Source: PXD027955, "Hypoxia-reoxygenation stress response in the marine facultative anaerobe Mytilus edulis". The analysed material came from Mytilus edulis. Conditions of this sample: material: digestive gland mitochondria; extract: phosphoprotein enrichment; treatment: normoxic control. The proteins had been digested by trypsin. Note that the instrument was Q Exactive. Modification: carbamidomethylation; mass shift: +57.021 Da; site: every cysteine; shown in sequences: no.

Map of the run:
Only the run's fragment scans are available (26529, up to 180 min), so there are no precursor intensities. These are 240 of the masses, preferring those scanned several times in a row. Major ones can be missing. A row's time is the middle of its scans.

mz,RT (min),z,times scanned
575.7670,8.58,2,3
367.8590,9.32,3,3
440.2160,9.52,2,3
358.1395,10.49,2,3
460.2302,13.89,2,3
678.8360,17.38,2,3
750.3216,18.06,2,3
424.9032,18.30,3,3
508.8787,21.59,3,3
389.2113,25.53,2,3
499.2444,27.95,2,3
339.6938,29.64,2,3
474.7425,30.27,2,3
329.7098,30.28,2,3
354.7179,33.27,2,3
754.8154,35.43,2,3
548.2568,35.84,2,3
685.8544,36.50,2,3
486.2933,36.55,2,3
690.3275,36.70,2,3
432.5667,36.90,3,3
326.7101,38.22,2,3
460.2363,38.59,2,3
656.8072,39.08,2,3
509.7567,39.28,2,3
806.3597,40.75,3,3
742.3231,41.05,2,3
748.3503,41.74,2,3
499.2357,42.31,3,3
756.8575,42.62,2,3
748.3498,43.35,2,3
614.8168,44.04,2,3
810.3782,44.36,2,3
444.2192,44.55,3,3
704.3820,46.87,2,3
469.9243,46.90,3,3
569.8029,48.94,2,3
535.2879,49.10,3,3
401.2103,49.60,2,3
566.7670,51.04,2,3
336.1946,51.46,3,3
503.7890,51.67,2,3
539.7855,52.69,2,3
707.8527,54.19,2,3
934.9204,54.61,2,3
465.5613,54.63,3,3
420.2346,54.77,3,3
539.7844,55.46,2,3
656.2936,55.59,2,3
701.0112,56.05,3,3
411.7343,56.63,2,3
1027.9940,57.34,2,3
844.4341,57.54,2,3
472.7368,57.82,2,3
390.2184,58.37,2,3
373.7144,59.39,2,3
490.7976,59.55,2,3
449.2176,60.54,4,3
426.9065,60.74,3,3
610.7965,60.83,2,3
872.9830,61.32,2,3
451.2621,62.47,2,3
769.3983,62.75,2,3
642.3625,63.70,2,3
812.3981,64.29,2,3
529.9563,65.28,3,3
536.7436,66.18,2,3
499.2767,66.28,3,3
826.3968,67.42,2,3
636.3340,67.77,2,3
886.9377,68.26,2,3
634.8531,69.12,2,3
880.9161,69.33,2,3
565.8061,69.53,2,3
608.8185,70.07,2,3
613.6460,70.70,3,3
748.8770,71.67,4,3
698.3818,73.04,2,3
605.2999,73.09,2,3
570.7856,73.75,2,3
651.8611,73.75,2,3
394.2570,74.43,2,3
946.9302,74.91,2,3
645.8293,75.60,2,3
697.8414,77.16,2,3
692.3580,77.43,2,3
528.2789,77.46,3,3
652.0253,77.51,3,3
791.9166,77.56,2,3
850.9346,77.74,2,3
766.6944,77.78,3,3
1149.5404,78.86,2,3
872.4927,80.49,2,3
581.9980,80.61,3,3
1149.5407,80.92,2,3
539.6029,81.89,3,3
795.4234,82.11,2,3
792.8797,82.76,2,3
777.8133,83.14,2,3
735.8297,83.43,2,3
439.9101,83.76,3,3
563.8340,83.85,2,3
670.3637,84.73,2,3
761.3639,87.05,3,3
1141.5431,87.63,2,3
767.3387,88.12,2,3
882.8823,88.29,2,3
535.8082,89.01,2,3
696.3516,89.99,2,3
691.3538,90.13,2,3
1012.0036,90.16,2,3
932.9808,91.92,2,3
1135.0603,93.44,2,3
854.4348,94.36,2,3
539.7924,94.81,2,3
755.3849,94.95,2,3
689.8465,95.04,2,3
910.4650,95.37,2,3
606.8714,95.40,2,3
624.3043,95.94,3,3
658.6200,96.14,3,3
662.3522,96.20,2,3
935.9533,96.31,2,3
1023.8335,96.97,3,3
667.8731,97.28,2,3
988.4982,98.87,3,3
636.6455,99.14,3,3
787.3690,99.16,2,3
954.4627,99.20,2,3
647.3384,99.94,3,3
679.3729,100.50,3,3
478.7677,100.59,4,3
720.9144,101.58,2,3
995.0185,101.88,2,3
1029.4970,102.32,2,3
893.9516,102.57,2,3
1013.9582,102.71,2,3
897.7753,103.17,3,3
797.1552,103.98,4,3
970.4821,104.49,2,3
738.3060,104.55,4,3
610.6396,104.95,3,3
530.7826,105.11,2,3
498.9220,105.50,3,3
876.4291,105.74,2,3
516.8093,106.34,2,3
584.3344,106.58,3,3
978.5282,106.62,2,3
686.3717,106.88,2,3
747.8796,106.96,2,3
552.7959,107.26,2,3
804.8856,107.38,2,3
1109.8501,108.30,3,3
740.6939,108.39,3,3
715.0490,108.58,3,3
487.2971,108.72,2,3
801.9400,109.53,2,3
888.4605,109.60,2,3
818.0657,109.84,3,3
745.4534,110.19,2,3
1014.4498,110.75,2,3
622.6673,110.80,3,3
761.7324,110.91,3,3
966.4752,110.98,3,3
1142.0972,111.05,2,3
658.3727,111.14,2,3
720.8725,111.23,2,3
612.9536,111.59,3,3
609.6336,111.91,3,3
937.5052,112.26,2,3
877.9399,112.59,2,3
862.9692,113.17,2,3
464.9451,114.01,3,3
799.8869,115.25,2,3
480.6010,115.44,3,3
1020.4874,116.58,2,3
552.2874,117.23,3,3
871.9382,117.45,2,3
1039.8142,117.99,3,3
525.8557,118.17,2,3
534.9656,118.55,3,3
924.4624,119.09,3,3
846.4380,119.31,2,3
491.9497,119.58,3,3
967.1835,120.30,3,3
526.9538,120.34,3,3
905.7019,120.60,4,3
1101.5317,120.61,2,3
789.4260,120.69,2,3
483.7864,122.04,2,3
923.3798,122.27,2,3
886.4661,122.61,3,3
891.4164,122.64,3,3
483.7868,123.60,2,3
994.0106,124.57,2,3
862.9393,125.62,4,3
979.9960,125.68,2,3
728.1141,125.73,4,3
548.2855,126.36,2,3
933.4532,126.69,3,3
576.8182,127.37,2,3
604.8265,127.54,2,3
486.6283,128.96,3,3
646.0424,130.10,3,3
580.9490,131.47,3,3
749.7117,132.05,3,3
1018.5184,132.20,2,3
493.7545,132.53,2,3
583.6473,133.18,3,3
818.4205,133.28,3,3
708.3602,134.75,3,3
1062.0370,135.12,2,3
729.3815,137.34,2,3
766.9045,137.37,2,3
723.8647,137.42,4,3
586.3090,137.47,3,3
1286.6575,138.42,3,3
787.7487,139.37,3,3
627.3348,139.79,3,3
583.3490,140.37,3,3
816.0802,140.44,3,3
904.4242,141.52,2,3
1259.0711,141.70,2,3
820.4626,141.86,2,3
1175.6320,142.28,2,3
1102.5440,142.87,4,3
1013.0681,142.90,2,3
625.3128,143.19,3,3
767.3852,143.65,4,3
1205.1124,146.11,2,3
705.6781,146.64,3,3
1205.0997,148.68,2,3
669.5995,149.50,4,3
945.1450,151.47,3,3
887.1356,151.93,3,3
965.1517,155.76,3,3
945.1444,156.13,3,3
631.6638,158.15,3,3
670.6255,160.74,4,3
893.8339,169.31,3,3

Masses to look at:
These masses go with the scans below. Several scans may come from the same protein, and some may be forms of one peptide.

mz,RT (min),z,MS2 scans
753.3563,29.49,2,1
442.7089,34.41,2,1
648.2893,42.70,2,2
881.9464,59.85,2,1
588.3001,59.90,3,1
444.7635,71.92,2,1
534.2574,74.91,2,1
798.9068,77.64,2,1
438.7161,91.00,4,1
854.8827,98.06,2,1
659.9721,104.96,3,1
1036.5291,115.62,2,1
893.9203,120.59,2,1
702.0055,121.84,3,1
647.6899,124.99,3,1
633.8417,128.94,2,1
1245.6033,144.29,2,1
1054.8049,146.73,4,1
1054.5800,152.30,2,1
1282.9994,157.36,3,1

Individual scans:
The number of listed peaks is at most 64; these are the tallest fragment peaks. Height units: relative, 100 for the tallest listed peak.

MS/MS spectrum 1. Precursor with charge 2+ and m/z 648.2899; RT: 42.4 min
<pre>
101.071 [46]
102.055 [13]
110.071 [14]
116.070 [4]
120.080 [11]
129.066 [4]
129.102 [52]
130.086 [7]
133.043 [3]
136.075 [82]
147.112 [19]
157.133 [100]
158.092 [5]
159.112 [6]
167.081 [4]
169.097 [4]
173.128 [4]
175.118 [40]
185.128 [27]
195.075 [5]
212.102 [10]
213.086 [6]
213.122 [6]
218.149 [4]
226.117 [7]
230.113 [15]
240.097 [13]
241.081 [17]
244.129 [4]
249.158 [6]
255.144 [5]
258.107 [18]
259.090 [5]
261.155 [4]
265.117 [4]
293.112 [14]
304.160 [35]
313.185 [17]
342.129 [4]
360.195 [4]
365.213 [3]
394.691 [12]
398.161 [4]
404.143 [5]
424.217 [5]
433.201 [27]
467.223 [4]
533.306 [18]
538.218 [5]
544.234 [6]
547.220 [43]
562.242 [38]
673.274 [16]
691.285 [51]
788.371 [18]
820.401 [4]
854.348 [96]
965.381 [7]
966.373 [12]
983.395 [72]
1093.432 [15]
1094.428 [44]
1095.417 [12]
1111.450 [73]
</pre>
Top candidate: AIQEYEEEER [0.99]
Interpreted peaks:
101.071	imm(Q)
102.055	imm(E)
136.075	imm(Y)
157.133	a2
158.092	y1-NH3
175.118	y1
185.128	b2
230.113	int QE-CO
240.097	int QE-H2O
241.081	int EE-H2O
258.107	int QE
259.090	int EE
265.117	int EY-CO
293.112	int EY
304.160	y2
313.185	b3
424.217	b4-H2O
433.201	y3
544.234	y4-H2O
547.220	y8-H2O 2+
562.242	y4
673.274	y5-H2O
691.285	y5
854.348	y6
965.381	y7-H2O
966.373	y7-NH3
983.395	y7
1093.432	y8-H2O
1094.428	y8-NH3
1111.450	y8

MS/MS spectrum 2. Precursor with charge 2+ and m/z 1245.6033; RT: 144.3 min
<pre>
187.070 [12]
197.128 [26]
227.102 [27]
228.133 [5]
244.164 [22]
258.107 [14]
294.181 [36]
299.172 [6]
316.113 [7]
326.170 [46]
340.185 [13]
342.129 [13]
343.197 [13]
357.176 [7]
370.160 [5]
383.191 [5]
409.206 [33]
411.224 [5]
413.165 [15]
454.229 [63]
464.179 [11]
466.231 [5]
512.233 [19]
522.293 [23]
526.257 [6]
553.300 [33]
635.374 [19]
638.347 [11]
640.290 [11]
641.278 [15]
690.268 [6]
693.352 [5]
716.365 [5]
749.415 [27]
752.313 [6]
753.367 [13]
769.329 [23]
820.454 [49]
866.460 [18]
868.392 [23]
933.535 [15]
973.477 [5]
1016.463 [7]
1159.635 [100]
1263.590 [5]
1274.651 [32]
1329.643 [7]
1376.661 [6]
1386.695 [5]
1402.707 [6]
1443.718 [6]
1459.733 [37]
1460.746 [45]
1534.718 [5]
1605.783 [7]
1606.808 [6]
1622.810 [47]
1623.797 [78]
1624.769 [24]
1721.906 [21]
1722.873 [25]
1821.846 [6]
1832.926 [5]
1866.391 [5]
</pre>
Top candidate: ADEPVEQVYGQDPEIANLLDFK [0.99]
Interpreted peaks:
187.070	b2
197.128	int PV
227.102	int EP
228.133	int QV
258.107	int EQ
294.181	y2
299.172	int IAN
316.113	b3
326.170	int EPV
340.185	int PEI
342.129	int DEP
357.176	int VEQ
409.206	y3
411.224	int PEIA
413.165	b4
454.229	int PVEQ
464.179	int YGQD
512.233	b5
522.293	y4
635.374	y5
638.347	int PEIANL
641.278	b6
693.352	y12-NH3 2+
749.415	y6
752.313	b7-NH3
769.329	b7
820.454	y7
868.392	b8
933.535	y8
1159.635	y10
1274.651	y11
1402.707	y12
1459.733	y13
1460.746	y13 iso1
1605.783	y14-NH3
1622.810	y14
1832.926	y16-NH3

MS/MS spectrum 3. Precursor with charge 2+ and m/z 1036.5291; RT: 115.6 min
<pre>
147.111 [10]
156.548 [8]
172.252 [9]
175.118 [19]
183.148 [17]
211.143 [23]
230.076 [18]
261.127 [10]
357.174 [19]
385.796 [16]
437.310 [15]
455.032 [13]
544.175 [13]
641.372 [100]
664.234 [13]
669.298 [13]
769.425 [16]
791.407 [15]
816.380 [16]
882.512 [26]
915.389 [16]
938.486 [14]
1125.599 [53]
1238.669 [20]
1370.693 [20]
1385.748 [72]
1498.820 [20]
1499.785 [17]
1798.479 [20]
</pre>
Top candidate: DNAESGIFIQDIQPGGIAAR [0.90]
Interpreted peaks:
175.118	y1
230.076	b2
357.174	int IQD
641.372	y7
769.425	y8
882.512	y9
1125.599	y11
1238.669	y12
1385.748	y13
1498.820	y14

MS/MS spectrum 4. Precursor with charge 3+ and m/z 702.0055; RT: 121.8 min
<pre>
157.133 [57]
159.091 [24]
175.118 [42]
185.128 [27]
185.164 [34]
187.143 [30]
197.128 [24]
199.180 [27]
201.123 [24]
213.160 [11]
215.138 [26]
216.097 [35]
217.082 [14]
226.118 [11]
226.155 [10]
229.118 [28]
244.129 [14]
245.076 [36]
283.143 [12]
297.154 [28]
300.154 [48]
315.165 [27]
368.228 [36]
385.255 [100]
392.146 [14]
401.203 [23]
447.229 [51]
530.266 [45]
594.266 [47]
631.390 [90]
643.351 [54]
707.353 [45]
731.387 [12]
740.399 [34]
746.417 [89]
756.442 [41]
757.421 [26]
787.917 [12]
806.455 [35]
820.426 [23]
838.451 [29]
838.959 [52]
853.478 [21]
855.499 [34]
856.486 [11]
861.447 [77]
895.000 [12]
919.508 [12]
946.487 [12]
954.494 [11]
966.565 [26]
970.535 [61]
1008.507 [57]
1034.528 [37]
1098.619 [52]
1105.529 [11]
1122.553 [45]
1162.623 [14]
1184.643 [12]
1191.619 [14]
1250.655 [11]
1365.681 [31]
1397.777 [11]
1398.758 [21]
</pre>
Top candidate: ALDEFYDKNFN[Deamidated]DFVPLR [0.99]
Interpreted peaks:
157.133	a2
175.118	y1
185.128	b2
300.154	b3
368.228	y3-NH3
385.255	y3
392.146	int DEF
631.390	y5
746.417	y6
861.447	y7
1008.507	y8
1105.529	y9-NH3
1122.553	y9
1250.655	y10
1365.681	y11

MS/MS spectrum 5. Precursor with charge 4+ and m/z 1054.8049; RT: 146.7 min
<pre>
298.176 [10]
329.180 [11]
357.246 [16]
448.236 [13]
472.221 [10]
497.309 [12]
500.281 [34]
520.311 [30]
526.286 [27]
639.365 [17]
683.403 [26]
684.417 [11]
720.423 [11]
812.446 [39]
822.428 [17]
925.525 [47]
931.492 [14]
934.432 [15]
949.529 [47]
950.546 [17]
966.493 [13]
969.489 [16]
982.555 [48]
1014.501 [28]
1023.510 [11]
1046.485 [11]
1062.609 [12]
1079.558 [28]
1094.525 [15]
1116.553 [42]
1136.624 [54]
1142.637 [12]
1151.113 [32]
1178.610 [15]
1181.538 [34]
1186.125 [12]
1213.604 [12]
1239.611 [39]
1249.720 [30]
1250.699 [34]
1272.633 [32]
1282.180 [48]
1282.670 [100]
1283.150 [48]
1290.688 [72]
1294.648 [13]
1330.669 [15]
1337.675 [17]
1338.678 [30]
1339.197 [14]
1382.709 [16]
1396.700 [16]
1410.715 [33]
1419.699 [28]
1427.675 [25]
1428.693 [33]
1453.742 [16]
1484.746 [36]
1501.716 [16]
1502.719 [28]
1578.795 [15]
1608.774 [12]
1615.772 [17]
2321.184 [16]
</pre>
Top candidate: TGKPLSVELGPGIM[Oxidation]GSIFDGIQRPLADICDITQSIYIPK [0.90]
Interpreted peaks:
298.176	int PLS
329.180	int QSI
357.246	y3
472.221	int PGIM[Oxidation]G
497.309	b5
520.311	y4
526.286	int PLSVE
639.365	int PLSVEL
683.403	b7
720.423	y6
812.446	b8
925.525	b9
949.529	y8
982.555	b10
1062.609	y9
1136.624	b12
1151.113	y20 2+
1178.610	y32 3+
1249.720	b13
1282.180	y22 2+
1282.670	y22 2+ iso1
1290.688	b25 2+
1337.675	y11
1338.678	y23 2+
1410.715	y25 2+
1453.742	b15

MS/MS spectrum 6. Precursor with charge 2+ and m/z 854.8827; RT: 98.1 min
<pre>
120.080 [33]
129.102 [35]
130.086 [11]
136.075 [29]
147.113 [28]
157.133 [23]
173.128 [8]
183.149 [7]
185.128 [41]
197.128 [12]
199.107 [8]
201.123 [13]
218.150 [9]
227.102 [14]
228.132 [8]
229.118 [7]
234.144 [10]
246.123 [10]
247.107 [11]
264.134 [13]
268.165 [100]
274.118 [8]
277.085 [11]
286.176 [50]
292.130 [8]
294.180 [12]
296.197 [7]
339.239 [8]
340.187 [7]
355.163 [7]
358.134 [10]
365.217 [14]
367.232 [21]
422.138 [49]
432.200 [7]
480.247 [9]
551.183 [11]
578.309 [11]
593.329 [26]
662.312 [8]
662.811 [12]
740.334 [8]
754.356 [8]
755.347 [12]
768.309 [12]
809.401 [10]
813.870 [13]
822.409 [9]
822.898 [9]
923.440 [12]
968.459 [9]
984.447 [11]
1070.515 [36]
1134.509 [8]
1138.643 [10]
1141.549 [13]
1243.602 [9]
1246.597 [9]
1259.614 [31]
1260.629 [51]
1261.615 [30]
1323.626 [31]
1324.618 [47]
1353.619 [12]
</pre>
Top candidate: QYM[Oxidation]EAFNSELDAFK [0.99]
Interpreted peaks:
120.080	imm(F)
129.102	y1-H2O
130.086	y1-NH3
136.075	imm(Y)
147.113	y1
264.134	a2
274.118	b2-H2O
292.130	b2
294.180	y2
365.217	y3
422.138	b3-NH3
480.247	y4
551.183	b4-NH3
593.329	y5
768.309	b6-H2O
809.401	y7
923.440	y8
1070.515	y9
1141.549	y10

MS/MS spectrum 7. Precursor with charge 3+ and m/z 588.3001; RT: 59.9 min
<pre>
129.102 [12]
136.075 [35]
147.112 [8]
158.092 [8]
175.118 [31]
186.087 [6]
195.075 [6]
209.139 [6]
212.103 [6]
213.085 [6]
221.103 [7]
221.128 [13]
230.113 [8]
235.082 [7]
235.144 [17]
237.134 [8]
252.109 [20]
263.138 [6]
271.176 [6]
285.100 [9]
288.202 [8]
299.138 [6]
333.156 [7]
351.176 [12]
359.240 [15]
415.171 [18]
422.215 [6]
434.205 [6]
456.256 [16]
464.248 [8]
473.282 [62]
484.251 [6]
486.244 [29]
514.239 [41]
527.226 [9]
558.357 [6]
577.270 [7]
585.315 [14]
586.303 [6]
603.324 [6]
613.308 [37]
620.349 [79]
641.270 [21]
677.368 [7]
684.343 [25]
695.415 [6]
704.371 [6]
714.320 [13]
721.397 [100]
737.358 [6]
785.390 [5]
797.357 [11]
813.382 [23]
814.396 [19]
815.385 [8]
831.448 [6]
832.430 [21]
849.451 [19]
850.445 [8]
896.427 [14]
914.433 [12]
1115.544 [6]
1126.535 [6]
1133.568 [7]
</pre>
Top candidate: VYNHVAETQTFNALR [0.99]
Interpreted peaks:
136.075	imm(Y)
158.092	y1-NH3
175.118	y1
186.087	int NA
209.139	int HV-CO
212.103	int TQ-H2O
230.113	int TQ
235.144	a2
237.134	int HV
252.109	int NH
263.138	b2
271.176	y2-NH3
288.202	y2
333.156	int FNA
351.176	int NHV
359.240	y3
415.171	int YNH
422.215	int NHVA
434.205	int TFNA
456.256	y4-NH3
473.282	y4
486.244	a4
514.239	b4
585.315	a5
603.324	y5-NH3
613.308	b5
620.349	y5
684.343	b6
704.371	y6-NH3
721.397	y6
785.390	a7
813.382	b7
831.448	y7-H2O
832.430	y7-NH3
849.451	y7
896.427	b8-H2O
914.433	b8

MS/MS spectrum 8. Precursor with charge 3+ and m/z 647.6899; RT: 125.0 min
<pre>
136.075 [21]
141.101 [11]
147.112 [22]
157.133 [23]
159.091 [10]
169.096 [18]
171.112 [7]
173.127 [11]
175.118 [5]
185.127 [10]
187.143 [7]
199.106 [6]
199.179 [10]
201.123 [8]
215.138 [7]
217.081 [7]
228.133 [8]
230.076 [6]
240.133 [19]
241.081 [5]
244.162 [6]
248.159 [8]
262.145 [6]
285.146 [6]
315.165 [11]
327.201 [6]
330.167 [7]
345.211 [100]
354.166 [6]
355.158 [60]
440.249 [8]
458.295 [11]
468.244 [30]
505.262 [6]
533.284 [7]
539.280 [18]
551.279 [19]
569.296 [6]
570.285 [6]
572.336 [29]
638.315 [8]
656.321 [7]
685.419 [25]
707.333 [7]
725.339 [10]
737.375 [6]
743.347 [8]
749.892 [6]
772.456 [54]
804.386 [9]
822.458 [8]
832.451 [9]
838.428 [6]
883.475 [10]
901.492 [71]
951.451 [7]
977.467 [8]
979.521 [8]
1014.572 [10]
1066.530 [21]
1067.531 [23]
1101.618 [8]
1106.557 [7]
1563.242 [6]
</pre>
Top candidate: LAPAADLTSSLESLNLPTK [0.99]
Interpreted peaks:
141.101	int AP-CO
147.112	y1
157.133	a2
169.096	int AP
171.112	int PT-CO
173.127	int SL-CO
185.127	b2
187.143	int LT-CO
199.106	int PT
201.123	int SL
215.138	int LT
217.081	int ES
228.133	int LN
240.133	int APA
248.159	y2
315.165	int SLN
327.201	y3-H2O
330.167	int DLT
345.211	y3
355.158	int PAAD
458.295	y4
468.244	int PAADL
539.280	b6
572.336	y5
685.419	y6
772.456	y7
883.475	y8-H2O
901.492	y8
1014.572	y9
1101.618	y10

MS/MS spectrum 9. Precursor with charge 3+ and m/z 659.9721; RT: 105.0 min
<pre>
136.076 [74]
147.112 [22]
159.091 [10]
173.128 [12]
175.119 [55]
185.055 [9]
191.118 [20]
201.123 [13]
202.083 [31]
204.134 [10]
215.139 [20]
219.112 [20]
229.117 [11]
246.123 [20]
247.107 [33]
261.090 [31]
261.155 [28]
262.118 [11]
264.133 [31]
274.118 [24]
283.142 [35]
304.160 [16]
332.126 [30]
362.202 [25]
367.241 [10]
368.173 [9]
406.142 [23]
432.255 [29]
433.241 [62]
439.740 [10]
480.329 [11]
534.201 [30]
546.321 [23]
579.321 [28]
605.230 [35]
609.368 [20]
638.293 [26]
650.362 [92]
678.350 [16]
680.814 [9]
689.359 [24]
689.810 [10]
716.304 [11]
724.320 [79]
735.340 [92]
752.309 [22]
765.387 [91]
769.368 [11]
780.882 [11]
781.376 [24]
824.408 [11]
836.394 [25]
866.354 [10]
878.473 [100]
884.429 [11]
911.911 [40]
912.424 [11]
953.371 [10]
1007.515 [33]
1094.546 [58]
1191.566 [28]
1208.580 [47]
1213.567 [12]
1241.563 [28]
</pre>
Top candidate: QYMEAFNSELDAFKER [0.99]
Interpreted peaks:
136.076	imm(Y)
175.119	y1
191.118	int AF-CO
201.123	int LD-CO
202.083	int NS
219.112	int AF
229.117	int LD
261.090	int ME
262.118	int FN
264.133	a2
274.118	b2-H2O
304.160	y2
332.126	int MEA
406.142	b3-NH3
432.255	y3
439.740	y7 2+
534.201	b4-H2O
579.321	y4
650.362	y5
752.309	b6-H2O
765.387	y6
769.368	y13-H2O 2+
866.354	b7-H2O
878.473	y7
953.371	b8-H2O
1007.515	y8
1094.546	y9
1191.566	y10-NH3
1208.580	y10

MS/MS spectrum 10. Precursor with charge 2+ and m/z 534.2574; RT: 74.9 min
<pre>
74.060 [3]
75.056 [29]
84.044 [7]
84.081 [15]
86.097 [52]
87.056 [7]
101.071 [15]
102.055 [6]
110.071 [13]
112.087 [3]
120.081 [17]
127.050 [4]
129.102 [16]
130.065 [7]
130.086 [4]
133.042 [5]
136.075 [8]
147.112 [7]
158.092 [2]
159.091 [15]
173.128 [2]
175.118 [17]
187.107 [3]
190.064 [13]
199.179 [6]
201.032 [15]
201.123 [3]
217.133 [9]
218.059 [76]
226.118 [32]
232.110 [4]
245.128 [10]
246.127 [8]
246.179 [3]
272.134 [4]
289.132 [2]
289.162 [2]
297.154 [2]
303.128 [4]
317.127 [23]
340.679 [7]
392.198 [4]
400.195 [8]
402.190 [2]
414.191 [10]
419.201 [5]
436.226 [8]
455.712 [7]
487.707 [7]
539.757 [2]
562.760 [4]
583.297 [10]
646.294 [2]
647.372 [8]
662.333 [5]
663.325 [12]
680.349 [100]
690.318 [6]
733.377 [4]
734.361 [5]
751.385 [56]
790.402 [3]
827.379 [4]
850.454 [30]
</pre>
Top candidate: GCVAPFFNR [0.99]
Interpreted peaks:
87.056	imm(N)
112.087	imm(R-NH3)
120.081	imm(F)
133.042	imm(C(cam))
158.092	y1-NH3
175.118	y1
190.064	a2
217.133	int PF-CO
218.059	b2
245.128	int PF
272.134	y2-NH3
289.132	a3
289.162	y2
317.127	b3
340.679	y5 2+
392.198	int PFF
419.201	y3-NH3
436.226	y3
583.297	y4
663.325	y5-NH3
680.349	y5
734.361	y6-NH3
751.385	y6
850.454	y7

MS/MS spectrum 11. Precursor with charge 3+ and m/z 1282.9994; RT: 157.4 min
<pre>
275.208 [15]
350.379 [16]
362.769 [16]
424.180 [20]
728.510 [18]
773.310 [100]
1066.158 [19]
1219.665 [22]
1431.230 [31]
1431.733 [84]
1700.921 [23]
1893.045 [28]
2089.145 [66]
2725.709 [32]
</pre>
Top candidate: EGSVSIVGAVSPPGGDFSDPVTSATLSIVQVFWGLDKK [0.60]
Interpreted peaks:
275.208	y2
424.180	int PPGGD
1219.665	y10
1431.230	y27 2+
1431.733	y27 2+ iso1
1893.045	y17
2089.145	y19

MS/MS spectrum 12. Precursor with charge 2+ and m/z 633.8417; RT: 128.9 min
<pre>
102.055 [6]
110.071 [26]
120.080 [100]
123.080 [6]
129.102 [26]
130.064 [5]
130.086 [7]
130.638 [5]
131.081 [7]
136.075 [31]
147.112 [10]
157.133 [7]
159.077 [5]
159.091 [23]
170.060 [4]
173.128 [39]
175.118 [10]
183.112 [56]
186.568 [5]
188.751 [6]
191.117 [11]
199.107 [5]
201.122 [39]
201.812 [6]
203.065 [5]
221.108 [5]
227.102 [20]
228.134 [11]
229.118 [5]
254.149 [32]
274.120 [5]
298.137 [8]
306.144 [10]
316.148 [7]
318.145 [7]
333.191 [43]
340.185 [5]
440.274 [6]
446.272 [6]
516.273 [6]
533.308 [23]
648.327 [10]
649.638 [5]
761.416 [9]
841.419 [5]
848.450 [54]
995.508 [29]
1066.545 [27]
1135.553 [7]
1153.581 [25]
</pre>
Top candidate: ISAFSLDSLWK [0.99]
Interpreted peaks:
120.080	imm(F)
129.102	y1-H2O
130.086	y1-NH3
131.081	int SA-CO
147.112	y1
159.077	int SA
159.091	imm(W)
173.128	a2
183.112	b2-H2O
201.122	b2
203.065	int DS
229.118	int LD
254.149	b3-H2O
298.137	int SLD-H2O
306.144	int SAF
316.148	int SLD
333.191	y2
446.272	y3
516.273	y4-NH3
533.308	y4
648.327	y5
761.416	y6
848.450	y7
995.508	y8
1066.545	y9
1135.553	y10-H2O
1153.581	y10

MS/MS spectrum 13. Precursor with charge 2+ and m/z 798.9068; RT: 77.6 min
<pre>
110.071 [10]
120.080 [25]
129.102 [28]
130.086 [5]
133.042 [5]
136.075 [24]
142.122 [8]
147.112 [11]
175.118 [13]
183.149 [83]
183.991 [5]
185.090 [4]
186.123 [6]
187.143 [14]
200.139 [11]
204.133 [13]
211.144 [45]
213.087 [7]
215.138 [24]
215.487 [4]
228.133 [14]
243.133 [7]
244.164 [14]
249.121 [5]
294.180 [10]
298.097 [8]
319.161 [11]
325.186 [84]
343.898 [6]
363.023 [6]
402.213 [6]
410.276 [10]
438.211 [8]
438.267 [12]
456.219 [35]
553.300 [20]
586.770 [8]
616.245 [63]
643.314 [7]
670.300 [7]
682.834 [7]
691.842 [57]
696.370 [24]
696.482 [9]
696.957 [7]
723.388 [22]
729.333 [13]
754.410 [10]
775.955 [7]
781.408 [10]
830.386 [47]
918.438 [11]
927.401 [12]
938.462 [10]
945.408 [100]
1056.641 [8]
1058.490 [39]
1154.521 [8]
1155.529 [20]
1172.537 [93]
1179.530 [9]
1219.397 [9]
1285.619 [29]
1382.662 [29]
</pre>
Top candidate: LTPLNIDTICHDGK [0.99]
Interpreted peaks:
110.071	imm(H)
129.102	y1-H2O
130.086	y1-NH3
133.042	imm(C(cam))
147.112	y1
183.149	int PL-CO
186.123	y2-H2O
187.143	a2
200.139	int LN-CO
204.133	y2
211.144	int PL
215.138	b2
228.133	int LN
294.180	b3-H2O
298.097	int CH
319.161	y3
325.186	int PLN
438.211	y4-H2O
438.267	int PLNI
456.219	y4
553.300	int PLNID
586.770	y10 2+
616.245	y5
643.314	y11 2+
682.834	y12-H2O 2+
691.842	y12 2+
729.333	y6
830.386	y7
927.401	y8-H2O
945.408	y8
1058.490	y9
1154.521	y10-H2O
1172.537	y10
1285.619	y11
1382.662	y12

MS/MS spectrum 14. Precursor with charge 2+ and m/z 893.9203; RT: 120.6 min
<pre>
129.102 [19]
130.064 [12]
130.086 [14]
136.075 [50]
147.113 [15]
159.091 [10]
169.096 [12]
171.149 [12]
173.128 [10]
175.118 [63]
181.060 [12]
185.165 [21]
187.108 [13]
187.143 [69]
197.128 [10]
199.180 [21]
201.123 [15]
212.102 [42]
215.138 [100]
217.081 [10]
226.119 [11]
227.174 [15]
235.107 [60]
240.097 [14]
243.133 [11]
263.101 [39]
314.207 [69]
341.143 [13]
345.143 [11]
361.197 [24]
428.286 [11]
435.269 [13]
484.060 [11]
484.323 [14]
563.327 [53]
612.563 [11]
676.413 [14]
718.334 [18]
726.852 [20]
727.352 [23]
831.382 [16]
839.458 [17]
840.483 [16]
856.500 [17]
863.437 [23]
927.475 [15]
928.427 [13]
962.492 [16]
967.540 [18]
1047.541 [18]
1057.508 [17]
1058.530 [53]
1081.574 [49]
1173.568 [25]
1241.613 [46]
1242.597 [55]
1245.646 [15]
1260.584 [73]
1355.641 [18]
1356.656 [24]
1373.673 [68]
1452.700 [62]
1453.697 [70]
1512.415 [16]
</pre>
Top candidate: DFAPNCNQYIQLFR with an M+1 precursor [0.99]
Interpreted peaks:
136.075	imm(Y)
175.118	y1
235.107	a2
263.101	b2
435.269	y3
563.327	y4
676.413	y5
718.334	y11-NH3 2+
726.852	y11 2+
727.352	y11 2+ iso1
967.540	y7
1081.574	y8
1241.613	y9
1355.641	y10
1356.656	y10 iso1
1452.700	y11
1453.697	y11 iso1

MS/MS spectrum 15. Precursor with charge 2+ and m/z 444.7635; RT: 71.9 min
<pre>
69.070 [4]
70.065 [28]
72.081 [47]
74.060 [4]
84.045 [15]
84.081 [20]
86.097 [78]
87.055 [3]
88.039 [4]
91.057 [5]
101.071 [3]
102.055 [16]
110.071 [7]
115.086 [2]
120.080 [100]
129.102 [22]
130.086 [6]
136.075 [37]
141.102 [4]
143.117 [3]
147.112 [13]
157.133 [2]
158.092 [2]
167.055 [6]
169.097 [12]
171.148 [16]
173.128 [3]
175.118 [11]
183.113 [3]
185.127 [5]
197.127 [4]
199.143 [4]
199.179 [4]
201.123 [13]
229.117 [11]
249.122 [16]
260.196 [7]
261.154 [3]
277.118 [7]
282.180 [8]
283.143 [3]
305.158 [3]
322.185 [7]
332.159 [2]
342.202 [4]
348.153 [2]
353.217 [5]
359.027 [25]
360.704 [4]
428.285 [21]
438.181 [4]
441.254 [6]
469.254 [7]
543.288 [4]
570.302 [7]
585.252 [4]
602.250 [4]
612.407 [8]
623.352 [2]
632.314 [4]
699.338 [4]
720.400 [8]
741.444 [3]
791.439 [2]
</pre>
Top candidate: FEALPAIK [0.99]
Interpreted peaks:
70.065	imm(P)
84.045	imm(E-H2O)
84.081	imm(K-NH3)
86.097	imm(L/I)
102.055	imm(E)
120.080	imm(F)
129.102	y1-H2O
130.086	y1-NH3
141.102	int PA-CO
147.112	y1
157.133	int AL-CO
169.097	int PA
185.127	int AL
249.122	a2
260.196	y2
277.118	b2
282.180	int ALP
348.153	b3
353.217	int ALPA
428.285	y4
612.407	y6
741.444	y7

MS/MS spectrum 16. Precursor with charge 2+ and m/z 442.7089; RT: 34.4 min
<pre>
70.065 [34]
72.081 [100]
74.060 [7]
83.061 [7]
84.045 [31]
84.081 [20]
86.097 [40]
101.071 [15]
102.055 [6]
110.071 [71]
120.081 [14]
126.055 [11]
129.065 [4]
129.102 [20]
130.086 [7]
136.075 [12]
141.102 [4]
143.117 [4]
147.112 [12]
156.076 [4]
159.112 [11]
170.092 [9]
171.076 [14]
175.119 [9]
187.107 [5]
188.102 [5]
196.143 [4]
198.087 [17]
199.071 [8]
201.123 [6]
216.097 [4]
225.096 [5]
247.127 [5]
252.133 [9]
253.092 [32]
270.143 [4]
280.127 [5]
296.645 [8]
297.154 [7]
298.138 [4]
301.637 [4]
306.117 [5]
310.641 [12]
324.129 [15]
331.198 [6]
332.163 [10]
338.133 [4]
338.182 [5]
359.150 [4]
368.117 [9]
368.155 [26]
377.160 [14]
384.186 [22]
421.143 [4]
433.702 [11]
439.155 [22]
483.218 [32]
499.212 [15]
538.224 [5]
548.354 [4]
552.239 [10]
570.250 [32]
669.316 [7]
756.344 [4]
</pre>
Top candidate: QSVADHDL [0.99]
Interpreted peaks:
72.081	imm(V)
84.045	imm(Q-NH3)
86.097	imm(L/I)
101.071	a1
110.071	imm(H)
159.112	int SV-CO
187.107	int SV
188.102	a2
198.087	b2-H2O
199.071	b2-NH3
216.097	b2
225.096	int DH-CO
247.127	y2
253.092	int DH
297.154	b3-H2O
298.138	b3-NH3
310.641	b6-H2O 2+
324.129	int ADH
368.117	int DHD
368.155	b7-H2O 2+
377.160	b7 2+
384.186	y3
433.702	precursor-H2O 2+
439.155	int ADHD
483.218	b5-H2O
499.212	y4
552.239	y5-H2O
570.250	y5
669.316	y6
756.344	y7

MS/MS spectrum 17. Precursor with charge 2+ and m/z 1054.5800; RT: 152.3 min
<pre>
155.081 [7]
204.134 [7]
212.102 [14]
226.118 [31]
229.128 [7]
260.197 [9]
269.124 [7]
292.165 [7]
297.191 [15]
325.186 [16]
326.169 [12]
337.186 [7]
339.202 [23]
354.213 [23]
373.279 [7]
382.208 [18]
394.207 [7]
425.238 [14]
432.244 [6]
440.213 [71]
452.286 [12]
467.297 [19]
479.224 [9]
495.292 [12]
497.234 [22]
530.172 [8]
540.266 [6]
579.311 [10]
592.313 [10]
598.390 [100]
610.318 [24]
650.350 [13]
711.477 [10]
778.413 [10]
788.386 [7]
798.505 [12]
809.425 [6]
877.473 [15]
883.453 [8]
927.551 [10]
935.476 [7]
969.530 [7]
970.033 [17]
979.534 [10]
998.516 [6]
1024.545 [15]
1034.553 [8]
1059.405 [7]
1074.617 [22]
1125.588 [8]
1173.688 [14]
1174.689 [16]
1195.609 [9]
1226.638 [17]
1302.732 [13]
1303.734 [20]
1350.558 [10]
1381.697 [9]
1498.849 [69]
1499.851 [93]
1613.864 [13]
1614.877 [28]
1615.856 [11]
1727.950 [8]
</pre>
Top candidate: LGPGGLDPVEVFESLPQILK [0.99]
Interpreted peaks:
212.102	int GPG
260.197	y2
269.124	int GPGG
297.191	a4
325.186	b4
326.169	int LDP
339.202	int LPQ
354.213	a5
373.279	y3
382.208	b5
425.238	int LDPV
440.213	int PGGLD
452.286	int LPQI
467.297	a6
495.292	b6
592.313	b7-H2O
598.390	y5
610.318	b7
711.477	y6
798.505	y7
927.551	y8
935.476	b10
969.530	y18 2+
970.033	y18 2+ iso1
1034.553	b11
1074.617	y9
1173.688	y10
1174.689	y10 iso1
1302.732	y11
1303.734	y11 iso1
1498.849	y13
1499.851	y13 iso1
1613.864	y14

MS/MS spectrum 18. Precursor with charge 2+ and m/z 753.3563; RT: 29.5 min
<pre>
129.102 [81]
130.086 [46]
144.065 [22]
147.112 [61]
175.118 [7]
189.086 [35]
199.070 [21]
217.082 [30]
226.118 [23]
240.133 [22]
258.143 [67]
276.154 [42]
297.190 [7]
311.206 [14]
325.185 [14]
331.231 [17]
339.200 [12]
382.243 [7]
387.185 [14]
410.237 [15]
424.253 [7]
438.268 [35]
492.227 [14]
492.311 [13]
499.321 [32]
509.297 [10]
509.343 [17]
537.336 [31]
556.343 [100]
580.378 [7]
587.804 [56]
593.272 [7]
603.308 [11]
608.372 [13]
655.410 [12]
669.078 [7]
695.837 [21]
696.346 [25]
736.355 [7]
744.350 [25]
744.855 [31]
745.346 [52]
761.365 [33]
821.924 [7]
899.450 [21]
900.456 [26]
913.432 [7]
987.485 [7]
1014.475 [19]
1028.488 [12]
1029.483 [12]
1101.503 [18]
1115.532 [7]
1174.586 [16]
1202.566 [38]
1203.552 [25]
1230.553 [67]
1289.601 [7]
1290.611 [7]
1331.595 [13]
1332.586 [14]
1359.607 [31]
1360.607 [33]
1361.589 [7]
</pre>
Top candidate: none found

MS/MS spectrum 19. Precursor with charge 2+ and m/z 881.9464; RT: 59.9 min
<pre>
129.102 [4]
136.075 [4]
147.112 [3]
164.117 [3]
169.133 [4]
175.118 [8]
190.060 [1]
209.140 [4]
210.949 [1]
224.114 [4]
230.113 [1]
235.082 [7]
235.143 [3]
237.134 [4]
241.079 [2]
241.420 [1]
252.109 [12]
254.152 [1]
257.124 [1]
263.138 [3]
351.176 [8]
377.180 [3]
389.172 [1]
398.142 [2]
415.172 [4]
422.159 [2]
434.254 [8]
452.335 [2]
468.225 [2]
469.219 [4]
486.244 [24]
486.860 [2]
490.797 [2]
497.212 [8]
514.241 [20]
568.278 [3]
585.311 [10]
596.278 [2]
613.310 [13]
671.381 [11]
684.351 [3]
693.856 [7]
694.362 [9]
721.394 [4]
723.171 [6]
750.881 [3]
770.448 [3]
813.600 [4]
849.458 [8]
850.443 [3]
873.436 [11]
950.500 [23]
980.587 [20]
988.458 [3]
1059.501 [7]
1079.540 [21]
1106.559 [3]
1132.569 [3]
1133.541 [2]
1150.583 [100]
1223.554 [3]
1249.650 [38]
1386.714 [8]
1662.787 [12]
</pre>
Same neutral mass as scan 7, at another charge and at about the same time. The peaks in common include that scan's b2, b4, b5, b6, y1, y6 and y7.
Top candidate: VYNHVAETQTFNALR [0.99]
Interpreted peaks:
136.075	imm(Y)
175.118	y1
209.140	int HV-CO
224.114	int NH-CO
230.113	int TQ
235.143	a2
237.134	int HV
252.109	int NH
263.138	b2
351.176	int NHV
377.180	b3
415.172	int YNH
486.244	a4
497.212	b4-NH3
514.241	b4
585.311	a5
596.278	b5-NH3
613.310	b5
684.351	b6
693.856	y12 2+
694.362	y12 2+ iso1
721.394	y6
750.881	y13 2+
849.458	y7
873.436	precursor-NH3 2+
950.500	y8
1079.540	y9
1132.569	y10-H2O
1133.541	y10-NH3
1150.583	y10
1249.650	y11
1386.714	y12

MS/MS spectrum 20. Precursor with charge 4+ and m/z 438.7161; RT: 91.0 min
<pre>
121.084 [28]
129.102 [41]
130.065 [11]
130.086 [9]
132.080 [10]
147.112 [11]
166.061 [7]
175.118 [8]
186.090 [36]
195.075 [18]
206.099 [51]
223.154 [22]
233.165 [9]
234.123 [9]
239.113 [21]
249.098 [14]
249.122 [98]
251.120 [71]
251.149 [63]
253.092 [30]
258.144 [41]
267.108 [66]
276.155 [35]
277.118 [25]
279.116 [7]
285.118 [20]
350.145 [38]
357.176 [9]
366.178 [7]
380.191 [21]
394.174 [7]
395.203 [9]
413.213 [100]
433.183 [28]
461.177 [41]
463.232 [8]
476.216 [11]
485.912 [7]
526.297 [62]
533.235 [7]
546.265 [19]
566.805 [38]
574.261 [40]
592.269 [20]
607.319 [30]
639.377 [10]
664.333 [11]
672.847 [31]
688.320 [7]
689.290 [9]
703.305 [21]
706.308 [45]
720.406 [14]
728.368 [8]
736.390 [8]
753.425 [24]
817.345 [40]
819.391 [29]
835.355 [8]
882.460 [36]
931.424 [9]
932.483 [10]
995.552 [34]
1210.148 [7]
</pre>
Top candidate: MFEPDHLENILHEK [0.99]
Interpreted peaks:
129.102	y1-H2O
130.086	y1-NH3
147.112	y1
251.120	a2
258.144	y2-H2O
276.155	y2
279.116	b2
350.145	int PDH
357.176	int LEN
366.178	int DHL
380.191	int HLE
395.203	y3-H2O
413.213	y3
463.232	int PDHL
526.297	y4
566.805	y9 2+
592.269	int PDHLE
639.377	y5
664.333	y11-NH3 2+
672.847	y11 2+
728.368	y12-H2O 2+
736.390	y6-NH3
753.425	y6
882.460	y7
995.552	y8

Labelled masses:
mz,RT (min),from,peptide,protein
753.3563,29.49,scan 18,no label,-
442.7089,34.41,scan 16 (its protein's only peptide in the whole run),QSVADHDL,MYND-type domain-containing protein (A0A8S3RP48) (rests on one peptide)
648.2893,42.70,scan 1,AIQEYEEEER,Hsp90 chaperone protein kinase-targeting subunit (A0A8S3QKN7)
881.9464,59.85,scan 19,VYNHVAETQTFNALR,MRPS22 (A0A8S3U5S4)
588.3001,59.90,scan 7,VYNHVAETQTFNALR,MRPS22 (A0A8S3U5S4)
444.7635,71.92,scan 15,FEALPAIK,glutathione transferase (A0A8S3RPS8)
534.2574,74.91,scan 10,GCVAPFFNR,Hsp90 chaperone protein kinase-targeting subunit (A0A8S3QKN7)
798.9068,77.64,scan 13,LTPLNIDTICHDGK,Hsp90 chaperone protein kinase-targeting subunit (A0A8S3QKN7)
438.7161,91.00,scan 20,MFEPDHLENILHEK,MRPS22 (A0A8S3U5S4)
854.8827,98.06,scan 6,QYM[Oxidation]EAFNSELDAFK,Hsp90 chaperone protein kinase-targeting subunit (A0A8S3QKN7)
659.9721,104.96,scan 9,QYMEAFNSELDAFKER,Hsp90 chaperone protein kinase-targeting subunit (A0A8S3QKN7)
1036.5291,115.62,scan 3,DNAESGIFIQDIQPGGIAAR,MPDZ (A0A8S3QUQ3)
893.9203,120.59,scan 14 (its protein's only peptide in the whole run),DFAPNCNQYIQLFR with an M+1 precursor,Potassium channel subfamily T member 2 (A0A8S3QQX7) (rests on one peptide)
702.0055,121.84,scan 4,ALDEFYDKNFN[Deamidated]DFVPLR,H(+)-transporting two-sector ATPase (A0A8S3S9G9)
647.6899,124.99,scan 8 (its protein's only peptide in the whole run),LAPAADLTSSLESLNLPTK,SENP8 (A0A8S3TF43) (rests on one peptide)
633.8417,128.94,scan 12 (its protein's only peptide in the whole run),ISAFSLDSLWK,SNX10_11 (A0A8S3VQ45) (rests on one peptide)
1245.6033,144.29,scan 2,ADEPVEQVYGQDPEIANLLDFK,MRPS22 (A0A8S3U5S4)
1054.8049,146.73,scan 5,TGKPLSVELGPGIM[Oxidation]GSIFDGIQRPLADICDITQSIYIPK,H(+)-transporting two-sector ATPase (A0A8S3S9G9)
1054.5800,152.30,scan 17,LGPGGLDPVEVFESLPQILK,Hsp90 chaperone protein kinase-targeting subunit (A0A8S3QKN7)
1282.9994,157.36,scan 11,EGSVSIVGAVSPPGGDFSDPVTSATLSIVQVFWGLDKK (uncertain),"H(+)-transporting two-sector ATPase (A0A8S3S9G9), if the peptide is right"

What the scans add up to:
- Scans 1, 6, 9, 10, 13 and 17: 6 peptides of Hsp90 chaperone protein kinase-targeting subunit (MEDL_10004, A0A8S3QKN7). These scans cover residues 116-129, 237-245, 252-267, 279-288 and 292-311 of its 406 residues.
- Scans 2, 7, 19 and 20: 3 peptides of MRPS22 (MEDL_51162, A0A8S3U5S4). These scans cover residues 54-75, 129-142 and 169-183 of its 321 residues.
- Scans 4 and 5: 2 peptides of H(+)-transporting two-sector ATPase (MEDL_28798, A0A8S3S9G9). These scans cover residues 88-126 and 398-414 of its 466 residues. Scan 11 may belong here too.